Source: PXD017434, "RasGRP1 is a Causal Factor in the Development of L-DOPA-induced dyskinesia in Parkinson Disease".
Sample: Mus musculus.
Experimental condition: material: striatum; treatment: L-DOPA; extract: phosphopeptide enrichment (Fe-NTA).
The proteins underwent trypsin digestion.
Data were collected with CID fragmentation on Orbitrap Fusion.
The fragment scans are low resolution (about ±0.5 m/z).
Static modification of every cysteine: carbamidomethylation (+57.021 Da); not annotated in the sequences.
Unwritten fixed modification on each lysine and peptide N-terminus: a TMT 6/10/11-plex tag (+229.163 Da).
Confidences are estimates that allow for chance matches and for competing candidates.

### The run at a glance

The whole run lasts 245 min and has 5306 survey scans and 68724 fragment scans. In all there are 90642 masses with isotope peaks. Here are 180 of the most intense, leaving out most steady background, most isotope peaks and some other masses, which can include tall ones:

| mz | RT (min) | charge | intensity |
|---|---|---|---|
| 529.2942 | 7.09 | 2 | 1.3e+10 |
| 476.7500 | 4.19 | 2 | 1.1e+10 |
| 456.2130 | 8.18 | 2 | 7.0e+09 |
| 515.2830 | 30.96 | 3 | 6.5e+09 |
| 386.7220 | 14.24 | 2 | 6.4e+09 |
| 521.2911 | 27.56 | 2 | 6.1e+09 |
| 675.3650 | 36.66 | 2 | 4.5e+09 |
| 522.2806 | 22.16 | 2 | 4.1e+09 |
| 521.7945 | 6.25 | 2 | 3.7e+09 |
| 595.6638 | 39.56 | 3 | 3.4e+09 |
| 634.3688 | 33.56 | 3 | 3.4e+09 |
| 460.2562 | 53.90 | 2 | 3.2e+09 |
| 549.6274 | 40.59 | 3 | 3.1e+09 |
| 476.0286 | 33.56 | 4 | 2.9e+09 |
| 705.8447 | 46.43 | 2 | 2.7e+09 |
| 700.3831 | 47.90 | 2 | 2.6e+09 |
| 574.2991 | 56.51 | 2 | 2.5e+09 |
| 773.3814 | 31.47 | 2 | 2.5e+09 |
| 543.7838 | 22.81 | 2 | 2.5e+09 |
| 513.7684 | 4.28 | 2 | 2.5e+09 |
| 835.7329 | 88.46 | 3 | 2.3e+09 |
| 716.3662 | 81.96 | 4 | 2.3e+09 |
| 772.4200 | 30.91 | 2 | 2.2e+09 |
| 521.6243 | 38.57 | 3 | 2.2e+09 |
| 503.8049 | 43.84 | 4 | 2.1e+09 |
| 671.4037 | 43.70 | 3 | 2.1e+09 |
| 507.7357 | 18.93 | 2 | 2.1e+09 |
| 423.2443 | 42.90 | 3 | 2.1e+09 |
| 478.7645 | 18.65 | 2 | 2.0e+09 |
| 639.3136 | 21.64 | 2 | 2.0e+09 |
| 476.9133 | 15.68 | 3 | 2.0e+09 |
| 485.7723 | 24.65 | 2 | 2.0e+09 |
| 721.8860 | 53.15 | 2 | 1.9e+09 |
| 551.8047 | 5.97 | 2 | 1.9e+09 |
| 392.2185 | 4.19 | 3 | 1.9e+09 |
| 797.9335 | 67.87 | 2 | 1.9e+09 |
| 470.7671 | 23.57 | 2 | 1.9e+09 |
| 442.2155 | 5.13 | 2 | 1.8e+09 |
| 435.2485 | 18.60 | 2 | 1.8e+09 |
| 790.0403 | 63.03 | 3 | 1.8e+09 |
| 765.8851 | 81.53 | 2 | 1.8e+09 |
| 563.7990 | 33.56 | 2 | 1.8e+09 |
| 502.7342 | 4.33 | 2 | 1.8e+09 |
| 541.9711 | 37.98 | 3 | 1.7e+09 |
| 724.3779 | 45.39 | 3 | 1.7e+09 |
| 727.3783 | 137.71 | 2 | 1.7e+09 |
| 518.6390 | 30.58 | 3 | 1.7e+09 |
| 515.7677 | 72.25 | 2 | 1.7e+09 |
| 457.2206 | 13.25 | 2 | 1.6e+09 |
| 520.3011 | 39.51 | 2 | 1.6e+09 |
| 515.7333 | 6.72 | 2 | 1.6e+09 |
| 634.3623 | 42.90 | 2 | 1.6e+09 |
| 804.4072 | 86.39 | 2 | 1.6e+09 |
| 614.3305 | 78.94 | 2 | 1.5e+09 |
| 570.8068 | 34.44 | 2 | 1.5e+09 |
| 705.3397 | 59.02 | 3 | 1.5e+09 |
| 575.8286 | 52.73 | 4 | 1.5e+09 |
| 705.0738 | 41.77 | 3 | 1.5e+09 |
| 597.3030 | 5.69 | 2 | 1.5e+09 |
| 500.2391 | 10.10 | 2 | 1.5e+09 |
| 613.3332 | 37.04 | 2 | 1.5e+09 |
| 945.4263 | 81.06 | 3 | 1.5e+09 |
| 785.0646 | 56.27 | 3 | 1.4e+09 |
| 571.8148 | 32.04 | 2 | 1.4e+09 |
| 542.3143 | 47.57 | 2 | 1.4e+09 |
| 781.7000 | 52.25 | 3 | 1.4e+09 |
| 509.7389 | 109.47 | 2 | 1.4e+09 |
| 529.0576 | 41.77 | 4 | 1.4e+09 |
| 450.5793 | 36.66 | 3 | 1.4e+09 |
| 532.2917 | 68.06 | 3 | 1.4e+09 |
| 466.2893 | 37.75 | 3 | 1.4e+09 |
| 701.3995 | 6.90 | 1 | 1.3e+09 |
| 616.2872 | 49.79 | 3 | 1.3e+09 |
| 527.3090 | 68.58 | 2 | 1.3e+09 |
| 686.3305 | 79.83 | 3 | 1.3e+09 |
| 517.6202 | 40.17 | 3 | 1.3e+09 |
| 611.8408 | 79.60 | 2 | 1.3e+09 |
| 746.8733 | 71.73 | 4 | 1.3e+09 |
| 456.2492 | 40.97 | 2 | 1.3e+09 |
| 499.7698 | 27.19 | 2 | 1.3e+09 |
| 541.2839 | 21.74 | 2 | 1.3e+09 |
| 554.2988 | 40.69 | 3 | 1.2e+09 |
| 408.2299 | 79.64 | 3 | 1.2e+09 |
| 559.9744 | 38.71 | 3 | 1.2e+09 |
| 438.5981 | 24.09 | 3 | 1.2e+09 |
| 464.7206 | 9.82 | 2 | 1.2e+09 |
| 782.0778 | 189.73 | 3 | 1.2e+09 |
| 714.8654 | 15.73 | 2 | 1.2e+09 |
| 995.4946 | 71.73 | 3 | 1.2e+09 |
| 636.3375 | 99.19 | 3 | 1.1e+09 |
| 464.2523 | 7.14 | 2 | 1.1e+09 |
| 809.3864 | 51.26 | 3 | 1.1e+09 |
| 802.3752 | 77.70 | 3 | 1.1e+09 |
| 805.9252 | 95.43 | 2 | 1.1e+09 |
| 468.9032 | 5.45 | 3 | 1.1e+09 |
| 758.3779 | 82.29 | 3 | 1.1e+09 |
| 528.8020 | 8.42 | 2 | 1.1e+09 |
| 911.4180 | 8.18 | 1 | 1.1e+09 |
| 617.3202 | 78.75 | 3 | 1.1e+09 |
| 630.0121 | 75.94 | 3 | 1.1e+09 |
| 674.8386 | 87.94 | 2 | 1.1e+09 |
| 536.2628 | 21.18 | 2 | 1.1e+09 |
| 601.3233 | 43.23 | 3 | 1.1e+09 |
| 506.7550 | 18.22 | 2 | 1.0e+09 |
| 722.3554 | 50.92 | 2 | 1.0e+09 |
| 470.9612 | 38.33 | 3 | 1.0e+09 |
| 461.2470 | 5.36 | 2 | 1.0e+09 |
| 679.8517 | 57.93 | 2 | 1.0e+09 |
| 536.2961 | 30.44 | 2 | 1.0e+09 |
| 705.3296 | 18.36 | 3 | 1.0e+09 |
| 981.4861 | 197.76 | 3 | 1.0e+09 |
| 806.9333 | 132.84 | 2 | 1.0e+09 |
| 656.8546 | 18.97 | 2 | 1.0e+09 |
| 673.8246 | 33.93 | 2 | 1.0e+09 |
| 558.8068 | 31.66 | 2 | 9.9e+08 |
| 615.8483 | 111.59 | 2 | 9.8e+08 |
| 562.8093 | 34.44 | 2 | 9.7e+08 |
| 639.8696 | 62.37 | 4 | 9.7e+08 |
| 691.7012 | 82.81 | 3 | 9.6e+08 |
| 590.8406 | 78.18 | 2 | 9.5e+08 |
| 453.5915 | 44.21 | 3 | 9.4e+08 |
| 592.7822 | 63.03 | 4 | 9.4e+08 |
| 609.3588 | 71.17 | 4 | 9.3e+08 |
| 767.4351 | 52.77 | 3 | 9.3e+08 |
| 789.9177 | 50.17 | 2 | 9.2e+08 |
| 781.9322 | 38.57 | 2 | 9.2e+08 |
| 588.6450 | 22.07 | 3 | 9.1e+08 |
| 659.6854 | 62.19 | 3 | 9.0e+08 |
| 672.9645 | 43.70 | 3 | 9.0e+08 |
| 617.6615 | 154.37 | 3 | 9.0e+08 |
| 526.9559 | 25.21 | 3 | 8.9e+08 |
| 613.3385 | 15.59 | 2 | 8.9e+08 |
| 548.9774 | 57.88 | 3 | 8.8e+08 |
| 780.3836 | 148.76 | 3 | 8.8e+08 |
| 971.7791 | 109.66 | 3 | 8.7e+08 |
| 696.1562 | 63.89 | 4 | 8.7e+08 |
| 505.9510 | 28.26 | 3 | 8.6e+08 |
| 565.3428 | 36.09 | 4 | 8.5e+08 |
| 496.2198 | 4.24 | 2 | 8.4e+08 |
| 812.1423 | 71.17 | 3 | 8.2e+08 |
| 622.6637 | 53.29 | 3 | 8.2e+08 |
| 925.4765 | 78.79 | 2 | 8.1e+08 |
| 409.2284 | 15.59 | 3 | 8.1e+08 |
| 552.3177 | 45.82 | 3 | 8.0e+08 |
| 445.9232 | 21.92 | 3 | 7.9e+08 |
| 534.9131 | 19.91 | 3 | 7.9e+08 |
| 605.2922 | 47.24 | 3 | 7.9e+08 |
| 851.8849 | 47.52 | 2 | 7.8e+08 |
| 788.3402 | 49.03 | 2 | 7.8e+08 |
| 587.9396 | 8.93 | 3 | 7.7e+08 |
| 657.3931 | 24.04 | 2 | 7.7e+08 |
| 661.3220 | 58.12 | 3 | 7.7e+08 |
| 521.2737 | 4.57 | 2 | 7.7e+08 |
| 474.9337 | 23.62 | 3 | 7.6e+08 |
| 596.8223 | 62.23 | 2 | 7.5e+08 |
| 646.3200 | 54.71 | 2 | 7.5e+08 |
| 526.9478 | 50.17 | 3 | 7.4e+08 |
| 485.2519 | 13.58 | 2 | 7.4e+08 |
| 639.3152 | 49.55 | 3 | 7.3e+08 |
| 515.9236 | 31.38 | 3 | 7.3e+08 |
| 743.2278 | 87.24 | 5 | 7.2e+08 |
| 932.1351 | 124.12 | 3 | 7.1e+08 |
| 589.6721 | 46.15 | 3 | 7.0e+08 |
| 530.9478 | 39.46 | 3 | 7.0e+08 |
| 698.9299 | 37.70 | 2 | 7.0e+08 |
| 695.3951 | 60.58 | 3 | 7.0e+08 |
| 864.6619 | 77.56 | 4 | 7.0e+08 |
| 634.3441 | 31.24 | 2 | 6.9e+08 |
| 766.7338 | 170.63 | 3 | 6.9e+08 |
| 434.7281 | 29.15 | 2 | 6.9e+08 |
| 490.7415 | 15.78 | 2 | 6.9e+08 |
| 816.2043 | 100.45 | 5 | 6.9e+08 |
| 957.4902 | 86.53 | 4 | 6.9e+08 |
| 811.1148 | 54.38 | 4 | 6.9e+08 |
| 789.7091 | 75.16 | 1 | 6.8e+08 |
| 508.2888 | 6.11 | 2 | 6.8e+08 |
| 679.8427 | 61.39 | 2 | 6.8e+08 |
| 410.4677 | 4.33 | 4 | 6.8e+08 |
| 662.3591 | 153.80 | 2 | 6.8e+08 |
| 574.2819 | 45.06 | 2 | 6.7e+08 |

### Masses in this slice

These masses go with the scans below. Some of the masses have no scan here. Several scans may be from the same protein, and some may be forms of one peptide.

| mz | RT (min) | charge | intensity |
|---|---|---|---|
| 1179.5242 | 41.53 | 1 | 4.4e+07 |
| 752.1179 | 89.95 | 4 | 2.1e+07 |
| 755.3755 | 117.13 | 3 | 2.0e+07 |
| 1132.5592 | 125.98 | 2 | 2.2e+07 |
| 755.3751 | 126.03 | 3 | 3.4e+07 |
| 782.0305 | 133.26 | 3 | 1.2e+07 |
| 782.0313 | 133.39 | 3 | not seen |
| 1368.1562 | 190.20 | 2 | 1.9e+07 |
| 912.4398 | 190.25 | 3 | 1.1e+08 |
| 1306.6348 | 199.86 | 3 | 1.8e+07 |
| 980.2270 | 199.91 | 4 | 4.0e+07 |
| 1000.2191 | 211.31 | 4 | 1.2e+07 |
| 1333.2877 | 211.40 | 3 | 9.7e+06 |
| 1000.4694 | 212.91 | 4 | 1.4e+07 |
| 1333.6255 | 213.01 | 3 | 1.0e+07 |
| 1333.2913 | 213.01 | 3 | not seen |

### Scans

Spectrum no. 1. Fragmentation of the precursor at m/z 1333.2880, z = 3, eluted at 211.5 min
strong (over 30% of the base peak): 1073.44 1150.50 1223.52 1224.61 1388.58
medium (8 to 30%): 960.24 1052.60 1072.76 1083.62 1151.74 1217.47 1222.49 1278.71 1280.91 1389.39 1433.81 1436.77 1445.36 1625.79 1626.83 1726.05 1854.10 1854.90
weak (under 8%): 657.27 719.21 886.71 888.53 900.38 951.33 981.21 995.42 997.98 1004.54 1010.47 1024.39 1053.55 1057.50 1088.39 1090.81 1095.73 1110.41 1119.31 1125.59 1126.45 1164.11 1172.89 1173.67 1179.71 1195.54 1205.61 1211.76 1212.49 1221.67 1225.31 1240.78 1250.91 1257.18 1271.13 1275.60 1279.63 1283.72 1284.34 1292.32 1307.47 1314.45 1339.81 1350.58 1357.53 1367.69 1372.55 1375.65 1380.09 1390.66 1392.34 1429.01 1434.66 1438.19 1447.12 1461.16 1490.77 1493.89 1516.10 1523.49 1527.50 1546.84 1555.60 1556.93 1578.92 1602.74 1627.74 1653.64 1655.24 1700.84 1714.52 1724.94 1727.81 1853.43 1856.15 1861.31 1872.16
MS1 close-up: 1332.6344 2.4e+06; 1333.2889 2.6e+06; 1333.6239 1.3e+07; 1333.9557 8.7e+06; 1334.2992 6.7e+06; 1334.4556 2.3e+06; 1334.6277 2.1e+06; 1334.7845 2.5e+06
Fragment ions: y8+ 886.71; y19++ 960.24; y10-H3PO4+ 1052.60; y21++ 1073.44; b9-H3PO4+ 1125.59; b9-H3PO4+ 13C 1126.45; y10+ 1150.50; b20++ 1217.47; y11+ 1221.67; b9+ 1223.52; b9+ 13C 1224.61; y12+ 1278.71; y12+ 13C 1279.63; y27++ 1388.58; b11+ 1433.81; b11+ 13C 1434.66; y14+ 1436.77; y16-H2O+ 1546.84; b14+ 1724.94; b14+ 13C 1726.05; b15+ 1854.10; b15+ 13C 1854.90
Suggested sequence: EGS[Phospho]LGDELLPLGYAEPEPQEGASAGAPS[Phospho]PTLELASR (leaning, 80%); or EGS[Phospho]LGDELLPLGYAEPEPQEGASAGAPSPT[Phospho]LELASR (doubtful, 5%)
The fragments leave the site open.

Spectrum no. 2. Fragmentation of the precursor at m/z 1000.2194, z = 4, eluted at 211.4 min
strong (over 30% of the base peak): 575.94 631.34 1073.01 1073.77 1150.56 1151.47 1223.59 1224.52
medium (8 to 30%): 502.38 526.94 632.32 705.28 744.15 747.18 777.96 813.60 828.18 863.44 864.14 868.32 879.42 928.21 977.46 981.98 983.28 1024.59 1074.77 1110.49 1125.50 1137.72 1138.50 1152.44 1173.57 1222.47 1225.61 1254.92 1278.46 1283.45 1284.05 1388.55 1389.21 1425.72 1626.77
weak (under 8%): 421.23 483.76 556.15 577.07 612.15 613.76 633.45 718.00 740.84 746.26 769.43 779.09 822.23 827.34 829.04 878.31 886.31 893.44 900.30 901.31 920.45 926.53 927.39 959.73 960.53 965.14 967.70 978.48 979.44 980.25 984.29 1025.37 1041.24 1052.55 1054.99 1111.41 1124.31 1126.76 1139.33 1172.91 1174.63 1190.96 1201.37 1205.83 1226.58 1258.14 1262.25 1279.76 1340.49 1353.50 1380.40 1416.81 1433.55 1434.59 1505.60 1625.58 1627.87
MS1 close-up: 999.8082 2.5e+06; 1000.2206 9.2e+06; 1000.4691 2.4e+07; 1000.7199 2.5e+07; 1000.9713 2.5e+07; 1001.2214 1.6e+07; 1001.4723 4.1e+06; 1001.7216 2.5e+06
Fragment ions: y10-H3PO4++ 526.94; y10++ 575.94; b6+ 868.32; y20++ 1024.59; y10-H3PO4+ 1052.55; y21++ 1073.01; b8+ 1110.49; b8+ 13C 1111.41; b9-H3PO4+ 1125.50; y22++ 1137.72; y10+ 1150.56; y10+ 13C 1151.47; b9+ 1223.59; y24++ 1254.92; y12+ 1278.46; y25++ 1283.45; y27++ 1388.55; b25++ 1389.21; b14-H3PO4+ 1626.77; b14-H3PO4+ 13C 1627.87
Suggested sequence: EGS[Phospho]LGDELLPLGYAEPEPQEGASAGAPSPTLELAS[Phospho]R (tentative, 50%); or EGS[Phospho]LGDELLPLGYAEPEPQEGASAGAPS[Phospho]PTLELASR (doubtful, 30%); or EGS[Phospho]LGDELLPLGYAEPEPQEGASAGAPSPT[Phospho]LELASR (doubtful, 10%)
The fragments leave the site open.

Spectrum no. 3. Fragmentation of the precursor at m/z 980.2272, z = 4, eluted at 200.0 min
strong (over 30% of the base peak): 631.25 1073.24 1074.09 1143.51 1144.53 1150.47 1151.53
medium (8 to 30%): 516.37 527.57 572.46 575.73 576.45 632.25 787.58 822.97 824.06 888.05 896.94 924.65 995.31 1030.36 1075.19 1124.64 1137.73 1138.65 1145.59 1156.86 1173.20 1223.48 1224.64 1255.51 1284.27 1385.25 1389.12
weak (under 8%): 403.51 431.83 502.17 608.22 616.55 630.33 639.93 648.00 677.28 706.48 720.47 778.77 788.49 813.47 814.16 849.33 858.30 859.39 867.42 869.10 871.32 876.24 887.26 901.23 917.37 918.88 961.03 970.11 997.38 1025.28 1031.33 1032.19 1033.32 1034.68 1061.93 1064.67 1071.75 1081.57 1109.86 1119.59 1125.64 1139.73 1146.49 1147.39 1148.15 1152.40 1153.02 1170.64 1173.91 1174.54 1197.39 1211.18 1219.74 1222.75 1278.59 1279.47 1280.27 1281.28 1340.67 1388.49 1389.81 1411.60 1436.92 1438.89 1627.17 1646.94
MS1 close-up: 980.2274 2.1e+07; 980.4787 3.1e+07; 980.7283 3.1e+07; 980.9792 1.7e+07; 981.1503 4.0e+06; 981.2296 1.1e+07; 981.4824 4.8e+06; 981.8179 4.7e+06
Fragment ions: y9++ 527.57; b9++ 572.46; y10++ 575.73; b13++ 787.58; b14++ 822.97; b7+ 917.37; b8+ 1030.36; b8+ 13C 1031.33; y21++ 1073.24; y22++ 1137.73; b9+ 1143.51; b9+ 13C 1144.53; y10+ 1150.47; y10+ 13C 1151.53; y23++ 1173.20; y12+ 1278.59; y12+ 13C 1279.47
Suggested sequence: EGSLGDELLPLGYAEPEPQEGASAGAPS[Phospho]PTLELASR (tentative, 55%); or EGSLGDELLPLGYAEPEPQEGASAGAPSPTLELAS[Phospho]R (doubtful, 25%); or EGSLGDELLPLGYAEPEPQEGASAGAPSPT[Phospho]LELASR (doubtful, 5%)
The fragments leave the site open.

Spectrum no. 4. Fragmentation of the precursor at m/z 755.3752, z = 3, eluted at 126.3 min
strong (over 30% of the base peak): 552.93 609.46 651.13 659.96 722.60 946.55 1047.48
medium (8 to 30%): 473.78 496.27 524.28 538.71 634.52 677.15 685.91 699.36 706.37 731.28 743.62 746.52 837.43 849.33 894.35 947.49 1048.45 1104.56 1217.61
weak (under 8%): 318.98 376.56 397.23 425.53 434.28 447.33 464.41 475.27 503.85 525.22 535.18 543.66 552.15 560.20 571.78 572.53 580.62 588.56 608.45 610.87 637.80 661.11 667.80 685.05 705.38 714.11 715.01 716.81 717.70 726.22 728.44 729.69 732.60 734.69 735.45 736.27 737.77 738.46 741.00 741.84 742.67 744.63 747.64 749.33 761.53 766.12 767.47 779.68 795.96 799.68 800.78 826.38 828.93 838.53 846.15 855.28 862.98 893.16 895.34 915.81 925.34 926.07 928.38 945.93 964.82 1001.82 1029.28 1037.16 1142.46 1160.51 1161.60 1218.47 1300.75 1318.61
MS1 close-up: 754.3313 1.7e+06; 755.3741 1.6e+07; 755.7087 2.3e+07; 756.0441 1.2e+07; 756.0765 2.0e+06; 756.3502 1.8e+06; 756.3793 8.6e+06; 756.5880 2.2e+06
Fragment ions: b1+ 397.23; y4+ 434.28; y9++ 473.78; b9++ 496.27; y10++ 524.28; b10++ 552.93; b11++ 609.46; y6+ 634.52; b12-H2O++ 651.13; b12++ 659.96; y13-H2O++ or b5-H2O+ 677.15; y13++ 685.91; b13-H2O++ 699.36; precursor-H3PO4+++ 722.60; b7+ 837.43; b7+ 13C 838.53; y8+ 849.33; b8+ 894.35; b8+ 13C 895.34; y9+ 946.55; y9+ 13C 947.49; y10+ 1047.48; y10+ 13C 1048.45; b10+ 1104.56; y11+ 1160.51; y11+ 13C 1161.60; b11+ 1217.61; b11+ 13C 1218.47; b12+ 1318.61
Suggested sequence: S[Phospho]PSGGAAGPLLTPSQSLDGSR (leaning, 75%); or SPS[Phospho]GGAAGPLLTPSQSLDGSR (doubtful, 20%)
The fragments leave the site open.

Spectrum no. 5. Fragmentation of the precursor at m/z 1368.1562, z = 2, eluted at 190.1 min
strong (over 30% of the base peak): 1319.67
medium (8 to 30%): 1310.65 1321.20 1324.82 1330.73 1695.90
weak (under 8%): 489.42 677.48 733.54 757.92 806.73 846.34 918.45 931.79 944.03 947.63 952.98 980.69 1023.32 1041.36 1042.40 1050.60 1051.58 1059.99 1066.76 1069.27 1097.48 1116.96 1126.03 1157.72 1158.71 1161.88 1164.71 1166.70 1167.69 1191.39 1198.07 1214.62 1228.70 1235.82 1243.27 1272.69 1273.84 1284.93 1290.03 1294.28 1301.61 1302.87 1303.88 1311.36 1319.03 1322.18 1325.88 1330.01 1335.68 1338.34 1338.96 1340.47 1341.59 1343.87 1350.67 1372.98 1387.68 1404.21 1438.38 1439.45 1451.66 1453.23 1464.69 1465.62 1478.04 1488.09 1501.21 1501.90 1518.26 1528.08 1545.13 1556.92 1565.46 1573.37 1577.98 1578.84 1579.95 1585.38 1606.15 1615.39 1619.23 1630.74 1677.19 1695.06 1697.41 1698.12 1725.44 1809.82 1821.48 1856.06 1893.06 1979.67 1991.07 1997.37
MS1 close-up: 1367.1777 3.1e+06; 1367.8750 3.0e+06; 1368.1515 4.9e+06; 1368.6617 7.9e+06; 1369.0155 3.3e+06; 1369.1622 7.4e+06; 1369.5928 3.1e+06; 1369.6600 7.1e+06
Fragment ions: y2+ 489.42; b7-H2O+ 1023.32; b7+ 1041.36; y8+ 1157.72; y8+ 13C 1158.71; y9+ 1272.69; b10-H2O+ 1330.73; y10+ 1387.68
Suggested sequence: S[Phospho]AEDLTDGSYDDILNAEQLK (tentative, 45%); or SAEDLT[Phospho]DGSYDDILNAEQLK (tentative, 40%); or SAEDLTDGSY[Phospho]DDILNAEQLK (doubtful, 5%)
The fragments leave the site open.

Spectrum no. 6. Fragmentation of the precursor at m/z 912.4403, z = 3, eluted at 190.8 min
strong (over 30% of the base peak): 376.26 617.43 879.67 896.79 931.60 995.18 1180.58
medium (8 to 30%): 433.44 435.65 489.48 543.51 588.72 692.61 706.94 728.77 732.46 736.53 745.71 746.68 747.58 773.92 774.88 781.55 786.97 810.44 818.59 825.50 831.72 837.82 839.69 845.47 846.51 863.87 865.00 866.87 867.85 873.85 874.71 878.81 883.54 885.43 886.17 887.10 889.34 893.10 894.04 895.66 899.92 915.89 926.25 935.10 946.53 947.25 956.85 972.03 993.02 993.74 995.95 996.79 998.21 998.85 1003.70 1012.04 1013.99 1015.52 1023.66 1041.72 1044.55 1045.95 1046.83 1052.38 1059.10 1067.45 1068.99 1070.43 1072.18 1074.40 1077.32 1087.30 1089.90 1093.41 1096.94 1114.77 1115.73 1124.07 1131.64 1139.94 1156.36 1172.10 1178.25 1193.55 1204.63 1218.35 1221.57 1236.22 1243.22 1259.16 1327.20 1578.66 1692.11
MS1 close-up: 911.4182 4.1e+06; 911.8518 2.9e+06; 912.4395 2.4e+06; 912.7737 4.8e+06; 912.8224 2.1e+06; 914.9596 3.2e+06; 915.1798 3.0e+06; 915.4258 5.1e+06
Fragment ions: y1+ 376.26; y2+ 489.48; y3+ 617.43; b11++ 732.46; y4+ 746.68; y4+ 13C 747.58; b6+ or b13++ 846.51; precursor-H3PO4+++ 879.67; y14-H3PO4++ 896.79; y6+ 931.60; b16-H3PO4++ 946.53; b16++ 995.18; y7+ 1044.55; b18++ 1124.07; b19-H3PO4++ 1131.64; b19++ 1180.58; b12+ 1578.66
Suggested sequence: SAEDLTDGS[Phospho]YDDILNAEQLK (tentative, 50%); or SAEDLT[Phospho]DGSYDDILNAEQLK (doubtful, 30%); or S[Phospho]AEDLTDGSYDDILNAEQLK (doubtful, 10%); or SAEDLTDGSY[Phospho]DDILNAEQLK (doubtful, 10%)
The fragments leave the site open.

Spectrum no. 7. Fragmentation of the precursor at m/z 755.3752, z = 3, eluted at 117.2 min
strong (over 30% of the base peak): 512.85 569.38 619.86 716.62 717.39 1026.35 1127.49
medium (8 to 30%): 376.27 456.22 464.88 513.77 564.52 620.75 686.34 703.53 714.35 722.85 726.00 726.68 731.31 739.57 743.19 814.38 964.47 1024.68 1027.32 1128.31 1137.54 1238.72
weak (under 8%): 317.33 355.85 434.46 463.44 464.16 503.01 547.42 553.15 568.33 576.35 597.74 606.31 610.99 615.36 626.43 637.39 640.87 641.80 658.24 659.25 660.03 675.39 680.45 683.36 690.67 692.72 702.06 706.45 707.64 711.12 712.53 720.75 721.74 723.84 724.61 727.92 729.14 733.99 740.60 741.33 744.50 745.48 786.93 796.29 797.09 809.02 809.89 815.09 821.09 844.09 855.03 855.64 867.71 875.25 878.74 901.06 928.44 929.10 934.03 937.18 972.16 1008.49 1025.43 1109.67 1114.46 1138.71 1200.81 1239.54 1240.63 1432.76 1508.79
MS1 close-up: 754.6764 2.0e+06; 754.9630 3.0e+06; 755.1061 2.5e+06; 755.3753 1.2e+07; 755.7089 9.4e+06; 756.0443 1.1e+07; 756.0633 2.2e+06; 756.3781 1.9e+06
Fragment ions: b1+ 317.33; b9++ or y8-H2O++ 456.22; y9-H3PO4++ 464.88; b10++ 512.85; y5+ 547.42; y10++ 564.52; b11++ 569.38; b5+ 615.36; b12++ 619.86; b6+ 686.34; y6+ 714.35; precursor-H3PO4+++ 722.85; y13++ 726.00; b8+ 814.38; y9-H3PO4+ 928.44; b18-H2O++ 964.47; b10+ 1024.68; y9+ 1026.35; y9+ 13C 1027.32; y10+ 1127.49; y10+ 13C 1128.31; b11+ 1137.54; b11+ 13C 1138.71; b12+ 1238.72; b12+ 13C 1239.54
Suggested sequence: SPSGGAAGPLLTPSQS[Phospho]LDGSR (fairly confident, 85%); or SPSGGAAGPLLTPS[Phospho]QSLDGSR (doubtful, 10%)
The fragments leave the site open.

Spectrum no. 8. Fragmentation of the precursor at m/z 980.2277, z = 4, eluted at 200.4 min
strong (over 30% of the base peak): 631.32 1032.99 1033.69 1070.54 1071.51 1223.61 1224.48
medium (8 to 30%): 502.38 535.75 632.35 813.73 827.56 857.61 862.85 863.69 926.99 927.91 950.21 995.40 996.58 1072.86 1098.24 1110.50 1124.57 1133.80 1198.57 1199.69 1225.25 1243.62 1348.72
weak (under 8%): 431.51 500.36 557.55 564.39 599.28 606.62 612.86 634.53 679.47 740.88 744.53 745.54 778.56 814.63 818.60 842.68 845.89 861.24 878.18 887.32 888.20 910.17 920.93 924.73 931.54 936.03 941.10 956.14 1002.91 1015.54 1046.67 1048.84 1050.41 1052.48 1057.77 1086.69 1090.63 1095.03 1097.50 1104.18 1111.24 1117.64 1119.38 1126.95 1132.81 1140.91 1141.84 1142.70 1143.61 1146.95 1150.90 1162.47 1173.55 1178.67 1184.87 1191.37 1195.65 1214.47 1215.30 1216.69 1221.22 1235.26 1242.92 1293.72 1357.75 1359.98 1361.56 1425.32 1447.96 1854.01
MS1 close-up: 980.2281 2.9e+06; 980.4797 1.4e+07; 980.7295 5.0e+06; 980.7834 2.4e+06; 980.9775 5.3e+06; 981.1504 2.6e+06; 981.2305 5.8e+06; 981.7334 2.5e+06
Fragment ions: y10++ 535.75; b13++ 827.56; b16-H3PO4++ 926.99; y21++ 1032.99; y10+ 1070.54; y10+ 13C 1071.51; y22++ 1097.50; b19-H3PO4++ 1104.18; b8+ 1110.50; y11-NH3+ or y23-NH3++ 1124.57; y12+ 1198.57; y12+ 13C 1199.69; b9+ 1223.61; b9+ 13C 1224.48; b15+ 1854.01
Suggested sequence: EGS[Phospho]LGDELLPLGYAEPEPQEGASAGAPSPTLELASR (fairly confident, 85%)

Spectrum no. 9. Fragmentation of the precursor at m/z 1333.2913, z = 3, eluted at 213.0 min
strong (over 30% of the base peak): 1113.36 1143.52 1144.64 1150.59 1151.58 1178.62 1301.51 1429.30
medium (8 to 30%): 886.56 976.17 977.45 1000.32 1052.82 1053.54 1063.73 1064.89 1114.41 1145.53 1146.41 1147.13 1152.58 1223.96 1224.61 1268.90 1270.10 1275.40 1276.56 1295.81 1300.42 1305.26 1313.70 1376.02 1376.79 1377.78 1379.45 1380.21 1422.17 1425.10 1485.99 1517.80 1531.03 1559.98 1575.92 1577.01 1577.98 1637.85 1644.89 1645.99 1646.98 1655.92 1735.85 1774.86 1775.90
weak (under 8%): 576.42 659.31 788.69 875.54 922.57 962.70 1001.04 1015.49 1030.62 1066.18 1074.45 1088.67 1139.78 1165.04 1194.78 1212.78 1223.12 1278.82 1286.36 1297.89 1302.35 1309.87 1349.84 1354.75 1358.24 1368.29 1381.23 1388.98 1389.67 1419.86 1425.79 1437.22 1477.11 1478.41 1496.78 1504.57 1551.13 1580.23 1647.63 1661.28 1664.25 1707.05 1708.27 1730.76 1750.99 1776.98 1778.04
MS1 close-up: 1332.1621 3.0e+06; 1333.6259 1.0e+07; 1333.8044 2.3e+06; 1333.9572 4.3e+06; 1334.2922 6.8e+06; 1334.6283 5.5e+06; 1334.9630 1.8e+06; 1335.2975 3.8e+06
Fragment ions: y8+ 886.56; y19++ 1000.32; y20-H3PO4++ 1015.49; b8+ 1030.62; y9+ 1053.54; b19++ or y21++ 1113.36; b9+ 1143.52; y10+ 1150.59; y10+ 13C 1151.58; b23-H3PO4++ 1276.56; y12+ 1278.82; y13+ 1349.84; b26-H3PO4++ 1376.02; y27-H3PO4++ or y26++ 1379.45; b26++ 1425.10; b14+ or y16+ 1644.89; b30++ 1655.92
Suggested sequence: EGSLGDELLPLGYAEPEPQEGAS[Phospho]AGAPS[Phospho]PTLELASR (leaning, 75%)

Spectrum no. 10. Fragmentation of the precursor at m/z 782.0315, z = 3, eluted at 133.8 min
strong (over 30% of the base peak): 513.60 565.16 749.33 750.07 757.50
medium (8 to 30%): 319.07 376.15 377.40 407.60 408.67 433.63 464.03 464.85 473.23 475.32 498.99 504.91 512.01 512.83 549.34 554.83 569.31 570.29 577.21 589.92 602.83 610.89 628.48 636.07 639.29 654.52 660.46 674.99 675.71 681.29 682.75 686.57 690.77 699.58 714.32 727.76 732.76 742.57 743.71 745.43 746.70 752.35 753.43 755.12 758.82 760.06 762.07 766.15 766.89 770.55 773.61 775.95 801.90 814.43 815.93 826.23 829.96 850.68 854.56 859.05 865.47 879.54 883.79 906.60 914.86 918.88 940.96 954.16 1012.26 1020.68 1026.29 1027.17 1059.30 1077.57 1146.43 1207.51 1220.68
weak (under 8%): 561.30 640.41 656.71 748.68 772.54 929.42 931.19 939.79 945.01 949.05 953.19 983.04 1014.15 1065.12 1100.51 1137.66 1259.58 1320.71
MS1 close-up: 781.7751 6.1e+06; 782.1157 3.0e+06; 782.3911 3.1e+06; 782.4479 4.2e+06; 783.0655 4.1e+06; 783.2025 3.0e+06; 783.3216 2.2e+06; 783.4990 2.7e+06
Against scan 7, this peptide measures about 79.97 Da heavier. Shared peaks include scan 7's b8+, b10++, b11+, b11++, y6+ and y9+. Moved by the same mass, divided by the ion's charge: that scan's y10+ to 1207.51, y13++ to 766.15.
Fragment ions: y3+ 319.07; a3+ 473.23; b10++ 512.83; b11++ 569.31; b12-H3PO4++ 610.89; y6+ 714.32; precursor-H3PO4+++ 749.33; b7+ 757.50; y13++ 766.15; b8+ 814.43; b15++ 815.93; y15++ 829.96; b16-H3PO4++ 850.68; y16++ 865.47; y8+ 929.42; y9+ 1026.29; y9+ 13C 1027.17; b11+ 1137.66; y10+ 1207.51; b12-H3PO4+ 1220.68; y11+ 1320.71
Suggested sequence: SPSGGAAGPLLT[Phospho]PSQS[Phospho]LDGSR (leaning, 70%); or SPSGGAAGPLLT[Phospho]PSQSLDGS[Phospho]R (doubtful, 25%)
The fragments leave the site open.

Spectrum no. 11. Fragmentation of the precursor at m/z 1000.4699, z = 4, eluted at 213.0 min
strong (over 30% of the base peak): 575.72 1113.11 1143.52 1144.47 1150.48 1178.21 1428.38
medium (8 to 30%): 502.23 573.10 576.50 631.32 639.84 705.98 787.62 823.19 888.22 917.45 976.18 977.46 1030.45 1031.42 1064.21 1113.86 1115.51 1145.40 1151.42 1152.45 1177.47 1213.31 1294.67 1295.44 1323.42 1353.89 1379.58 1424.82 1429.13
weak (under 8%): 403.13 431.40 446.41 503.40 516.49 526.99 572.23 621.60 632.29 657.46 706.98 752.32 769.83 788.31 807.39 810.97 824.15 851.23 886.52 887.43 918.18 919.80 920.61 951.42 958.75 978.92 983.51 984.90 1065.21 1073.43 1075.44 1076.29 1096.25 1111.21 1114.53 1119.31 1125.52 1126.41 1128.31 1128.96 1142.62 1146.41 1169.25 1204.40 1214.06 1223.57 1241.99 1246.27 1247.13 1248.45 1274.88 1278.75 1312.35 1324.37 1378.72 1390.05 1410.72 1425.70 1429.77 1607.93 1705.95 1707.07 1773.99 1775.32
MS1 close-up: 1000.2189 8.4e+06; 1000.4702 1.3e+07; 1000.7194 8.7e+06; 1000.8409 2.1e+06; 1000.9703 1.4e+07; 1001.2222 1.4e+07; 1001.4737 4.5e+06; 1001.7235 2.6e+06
Fragment ions: y10++ 575.72; y12++ 639.84; b12++ 705.98; b13++ 787.62; b6+ 788.31; y8+ 886.52; b7+ 917.45; b8+ 1030.45; b8+ 13C 1031.42; y21-H3PO4++ or y20++ 1064.21; y21++ or b19++ 1113.11; a9+ 1115.51; b9-H2O+ 1125.52; b9+ 1143.52; b9+ 13C 1144.47; y10+ 1150.48; y10+ 13C 1151.42; y22++ or b20++ 1177.47; y23++ 1213.31; y24++ 1294.67; y25++ 1323.42; y26++ 1379.58; b12+ 1410.72; b26++ 1424.82; y27++ 1428.38; b15+ 1773.99
Suggested sequence: EGSLGDELLPLGYAEPEPQEGAS[Phospho]AGAPS[Phospho]PTLELASR with an M+1 precursor (fairly confident, 90%); or EGSLGDELLPLGYAEPEPQEGAS[Phospho]AGAPSPTLELAS[Phospho]R with an M+1 precursor (doubtful, 5%)
The fragments leave the site open.

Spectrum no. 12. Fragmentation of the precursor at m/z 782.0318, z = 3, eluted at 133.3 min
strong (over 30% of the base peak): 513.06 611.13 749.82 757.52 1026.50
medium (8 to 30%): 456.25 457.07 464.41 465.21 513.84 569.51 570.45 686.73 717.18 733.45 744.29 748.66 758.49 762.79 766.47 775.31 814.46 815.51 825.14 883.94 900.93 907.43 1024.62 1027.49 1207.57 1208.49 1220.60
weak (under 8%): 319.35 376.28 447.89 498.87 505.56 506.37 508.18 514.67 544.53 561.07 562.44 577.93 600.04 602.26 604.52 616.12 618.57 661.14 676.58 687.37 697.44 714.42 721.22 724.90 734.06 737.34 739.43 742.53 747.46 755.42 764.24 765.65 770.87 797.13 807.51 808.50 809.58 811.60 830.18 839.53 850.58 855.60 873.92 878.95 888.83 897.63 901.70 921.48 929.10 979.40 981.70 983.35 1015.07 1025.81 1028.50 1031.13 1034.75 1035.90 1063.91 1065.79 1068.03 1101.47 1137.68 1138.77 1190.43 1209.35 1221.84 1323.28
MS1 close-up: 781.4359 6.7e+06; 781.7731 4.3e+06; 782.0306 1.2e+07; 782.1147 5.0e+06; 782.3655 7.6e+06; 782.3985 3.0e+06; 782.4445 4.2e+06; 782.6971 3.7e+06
Compared with scan 7, this peptide measures about 79.97 Da heavier. Shared peaks include that scan's b8+, b10+, b10++, b11+, b11++, y6+ and y9+. Shifted by that mass: that scan's y10+ to 1207.57.
Fragment ions: b10++ 513.06; b11++ 569.51; b12-H3PO4++ 611.13; y6+ 714.42; y13-H3PO4++ or y12++ 717.18; b7-H2O+ 739.43; precursor-H3PO4+++ 749.82; b7+ 757.52; b7+ 13C 758.49; b8+ 814.46; b8+ 13C 815.51; b17-H3PO4++ 907.43; b10+ 1024.62; b10+ 13C 1025.81; y9+ 1026.50; y9+ 13C 1027.49; b11+ 1137.68; y10+ 1207.57; y10+ 13C 1208.49
Suggested sequence: SPSGGAAGPLLT[Phospho]PSQS[Phospho]LDGSR (leaning, 75%); or SPSGGAAGPLLT[Phospho]PS[Phospho]QSLDGSR (doubtful, 15%); or SPSGGAAGPLLT[Phospho]PSQSLDGS[Phospho]R (doubtful, 10%)
The fragments leave the site open.

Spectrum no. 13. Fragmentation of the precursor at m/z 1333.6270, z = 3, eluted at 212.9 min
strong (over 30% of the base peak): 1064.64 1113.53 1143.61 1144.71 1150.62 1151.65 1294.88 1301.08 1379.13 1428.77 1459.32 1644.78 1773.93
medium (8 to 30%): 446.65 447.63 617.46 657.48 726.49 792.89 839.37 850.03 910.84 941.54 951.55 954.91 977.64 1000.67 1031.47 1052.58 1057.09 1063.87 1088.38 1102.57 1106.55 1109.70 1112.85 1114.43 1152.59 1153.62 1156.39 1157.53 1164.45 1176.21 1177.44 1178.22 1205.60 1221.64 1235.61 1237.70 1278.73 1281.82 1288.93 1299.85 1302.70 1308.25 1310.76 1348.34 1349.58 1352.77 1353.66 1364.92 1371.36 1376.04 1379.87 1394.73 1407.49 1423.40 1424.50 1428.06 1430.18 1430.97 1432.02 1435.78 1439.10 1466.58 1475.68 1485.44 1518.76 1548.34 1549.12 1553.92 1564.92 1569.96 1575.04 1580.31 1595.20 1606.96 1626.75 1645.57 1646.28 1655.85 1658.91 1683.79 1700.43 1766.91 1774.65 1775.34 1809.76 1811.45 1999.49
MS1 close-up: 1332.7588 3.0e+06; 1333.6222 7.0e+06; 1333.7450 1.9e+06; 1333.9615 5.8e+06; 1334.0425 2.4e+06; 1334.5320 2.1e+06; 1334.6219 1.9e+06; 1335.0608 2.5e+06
Fragment ions: y18++ 951.55; y10-H3PO4+ 1052.58; y20++ 1064.64; b9+ 1143.61; b9+ 13C 1144.71; y10+ 1150.62; y10+ 13C 1151.65; y22++ or b20++ 1177.44; y11+ 1221.64; y12+ 1278.73; y24++ 1294.88; precursor-H3PO4+++ 1301.08; y26++ 1379.87; b27-H3PO4++ or b26++ 1424.50; y28-H3PO4++ 1435.78; b30-H3PO4++ 1606.96; y16-H2O+ 1626.75; y16+ 1644.78; b30++ 1655.85; b15+ or y17+ 1773.93
Suggested sequence: EGSLGDELLPLGYAEPEPQEGAS[Phospho]AGAPS[Phospho]PTLELASR with an M+1 precursor (leaning, 65%); or EGSLGDELLPLGYAEPEPQEGAS[Phospho]AGAPSPT[Phospho]LELASR with an M+1 precursor (doubtful, 10%); or EGSLGDELLPLGYAEPEPQEGAS[Phospho]AGAPSPTLELAS[Phospho]R with an M+1 precursor (doubtful, 10%)
The fragments leave the site open.

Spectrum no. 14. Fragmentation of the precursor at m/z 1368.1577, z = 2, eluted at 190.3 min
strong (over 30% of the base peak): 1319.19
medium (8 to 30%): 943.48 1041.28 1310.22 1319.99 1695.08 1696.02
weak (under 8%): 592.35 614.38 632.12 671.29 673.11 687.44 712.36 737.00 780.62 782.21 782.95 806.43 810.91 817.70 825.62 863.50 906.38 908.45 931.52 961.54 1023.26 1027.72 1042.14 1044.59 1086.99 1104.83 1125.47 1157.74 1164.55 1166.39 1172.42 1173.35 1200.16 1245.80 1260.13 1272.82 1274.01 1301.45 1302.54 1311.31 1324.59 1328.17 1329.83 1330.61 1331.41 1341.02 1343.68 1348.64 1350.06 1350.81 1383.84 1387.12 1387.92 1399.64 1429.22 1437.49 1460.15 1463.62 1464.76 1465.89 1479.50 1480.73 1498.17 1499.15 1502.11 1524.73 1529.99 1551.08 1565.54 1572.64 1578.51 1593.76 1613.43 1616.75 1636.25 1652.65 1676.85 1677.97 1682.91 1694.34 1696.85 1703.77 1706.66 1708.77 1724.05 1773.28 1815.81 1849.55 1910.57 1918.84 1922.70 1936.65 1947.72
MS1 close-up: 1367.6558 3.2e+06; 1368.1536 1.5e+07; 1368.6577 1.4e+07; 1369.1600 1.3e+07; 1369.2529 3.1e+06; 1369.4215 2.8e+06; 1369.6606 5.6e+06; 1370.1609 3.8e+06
Fragment ions: b4-H3PO4+ 614.38; b4+ 712.36; y5+ 817.70; b5+ 825.62; y6+ 931.52; b7-H3PO4+ 943.48; b7+ 1041.28; b7+ 13C 1042.14; y7+ 1044.59; y8+ 1157.74; y9+ 1272.82; y9+ 13C 1274.01; precursor-H3PO4++ 1319.19; b10+ 1348.64; y10+ 1387.92; b12-H3PO4+ 1480.73; y11+ 1551.08; b13-H3PO4+ 1593.76; y13-NH3+ 1677.97; y13+ 1695.08; y13+ 13C 1696.02
Suggested sequence: S[Phospho]AEDLTDGSYDDILNAEQLK (confident, 98%)

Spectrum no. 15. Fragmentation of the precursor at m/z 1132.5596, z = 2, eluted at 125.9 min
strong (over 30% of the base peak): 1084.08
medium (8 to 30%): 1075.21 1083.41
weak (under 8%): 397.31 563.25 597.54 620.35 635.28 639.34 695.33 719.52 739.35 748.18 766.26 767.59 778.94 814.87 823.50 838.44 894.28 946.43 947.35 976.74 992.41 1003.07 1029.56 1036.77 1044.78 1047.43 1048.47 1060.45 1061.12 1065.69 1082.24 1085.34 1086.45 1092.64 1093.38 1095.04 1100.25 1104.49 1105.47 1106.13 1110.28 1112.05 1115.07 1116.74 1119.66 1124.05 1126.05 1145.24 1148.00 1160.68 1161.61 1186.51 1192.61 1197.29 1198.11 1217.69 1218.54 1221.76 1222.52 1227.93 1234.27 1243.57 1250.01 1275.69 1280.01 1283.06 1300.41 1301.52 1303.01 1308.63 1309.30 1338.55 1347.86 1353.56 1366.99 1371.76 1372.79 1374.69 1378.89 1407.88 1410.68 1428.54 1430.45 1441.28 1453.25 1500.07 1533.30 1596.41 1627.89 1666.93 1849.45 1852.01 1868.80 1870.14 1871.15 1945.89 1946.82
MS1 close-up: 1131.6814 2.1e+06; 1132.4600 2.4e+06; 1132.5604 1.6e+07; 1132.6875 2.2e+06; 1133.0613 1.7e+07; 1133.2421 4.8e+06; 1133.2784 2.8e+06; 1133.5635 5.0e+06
Fragment ions: b1+ 397.31; b3-H2O+ 563.25; b5+ 695.33; b7-H3PO4+ 739.35; b8+ 894.28; y9+ 946.43; y9+ 13C 947.35; y10+ 1047.43; y10+ 13C 1048.47; precursor-H3PO4++ 1083.41; b10+ 1104.49; b10+ 13C 1105.47; b11-H3PO4+ 1119.66; b11+ 1217.69; y13-NH3+ 1353.56; y14-NH3+ 1410.68; b18+ 1945.89; b18+ 13C 1946.82
Suggested sequence: S[Phospho]PSGGAAGPLLTPSQSLDGSR (fairly confident, 90%); or SPS[Phospho]GGAAGPLLTPSQSLDGSR (doubtful, 10%)
The fragments leave the site open.

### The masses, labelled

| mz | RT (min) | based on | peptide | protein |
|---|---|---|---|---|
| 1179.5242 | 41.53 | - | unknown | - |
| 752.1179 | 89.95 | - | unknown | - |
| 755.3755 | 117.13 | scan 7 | SPSGGAAGPLLTPSQS[Phospho]LDGSR (site uncertain) | Kctd12 |
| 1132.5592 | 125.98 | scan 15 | S[Phospho]PSGGAAGPLLTPSQSLDGSR (site uncertain) | Kctd12 |
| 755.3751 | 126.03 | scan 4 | S[Phospho]PSGGAAGPLLTPSQSLDGSR (site uncertain) | Kctd12 |
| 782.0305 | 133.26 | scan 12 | SPSGGAAGPLLT[Phospho]PSQS[Phospho]LDGSR (site uncertain) | Kctd12 |
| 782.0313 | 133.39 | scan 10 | SPSGGAAGPLLT[Phospho]PSQS[Phospho]LDGSR (site uncertain) | Kctd12 |
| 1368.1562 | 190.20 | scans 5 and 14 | S[Phospho]AEDLTDGSYDDILNAEQLK | Armc10 |
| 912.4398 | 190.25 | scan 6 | SAEDLTDGS[Phospho]YDDILNAEQLK (site uncertain) | Armc10 |
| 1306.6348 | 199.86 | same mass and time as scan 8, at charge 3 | EGS[Phospho]LGDELLPLGYAEPEPQEGASAGAPSPTLELASR | Kctd12 |
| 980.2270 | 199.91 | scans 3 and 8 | EGS[Phospho]LGDELLPLGYAEPEPQEGASAGAPSPTLELASR | Kctd12 |
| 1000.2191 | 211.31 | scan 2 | EGS[Phospho]LGDELLPLGYAEPEPQEGASAGAPSPTLELAS[Phospho]R (site uncertain) | Kctd12 |
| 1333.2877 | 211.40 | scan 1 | EGS[Phospho]LGDELLPLGYAEPEPQEGASAGAPS[Phospho]PTLELASR (site uncertain) | Kctd12 |
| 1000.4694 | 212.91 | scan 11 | EGSLGDELLPLGYAEPEPQEGAS[Phospho]AGAPS[Phospho]PTLELASR with an M+1 precursor (site uncertain) | Kctd12 |
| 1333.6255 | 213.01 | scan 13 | EGSLGDELLPLGYAEPEPQEGAS[Phospho]AGAPS[Phospho]PTLELASR with an M+1 precursor (site uncertain) | Kctd12 |
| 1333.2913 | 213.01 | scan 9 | EGSLGDELLPLGYAEPEPQEGAS[Phospho]AGAPS[Phospho]PTLELASR (uncertain) | Kctd12, if the peptide is right |

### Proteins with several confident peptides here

- Scans 1, 2, 3, 4, 7, 8, 10, 11, 12, 13 and 15: 2 peptides of BTB/POZ domain-containing protein KCTD12 (Kctd12, Q6WVG3). These scans cover residues 151-207 of its 327 residues. Scan 9 may belong here too.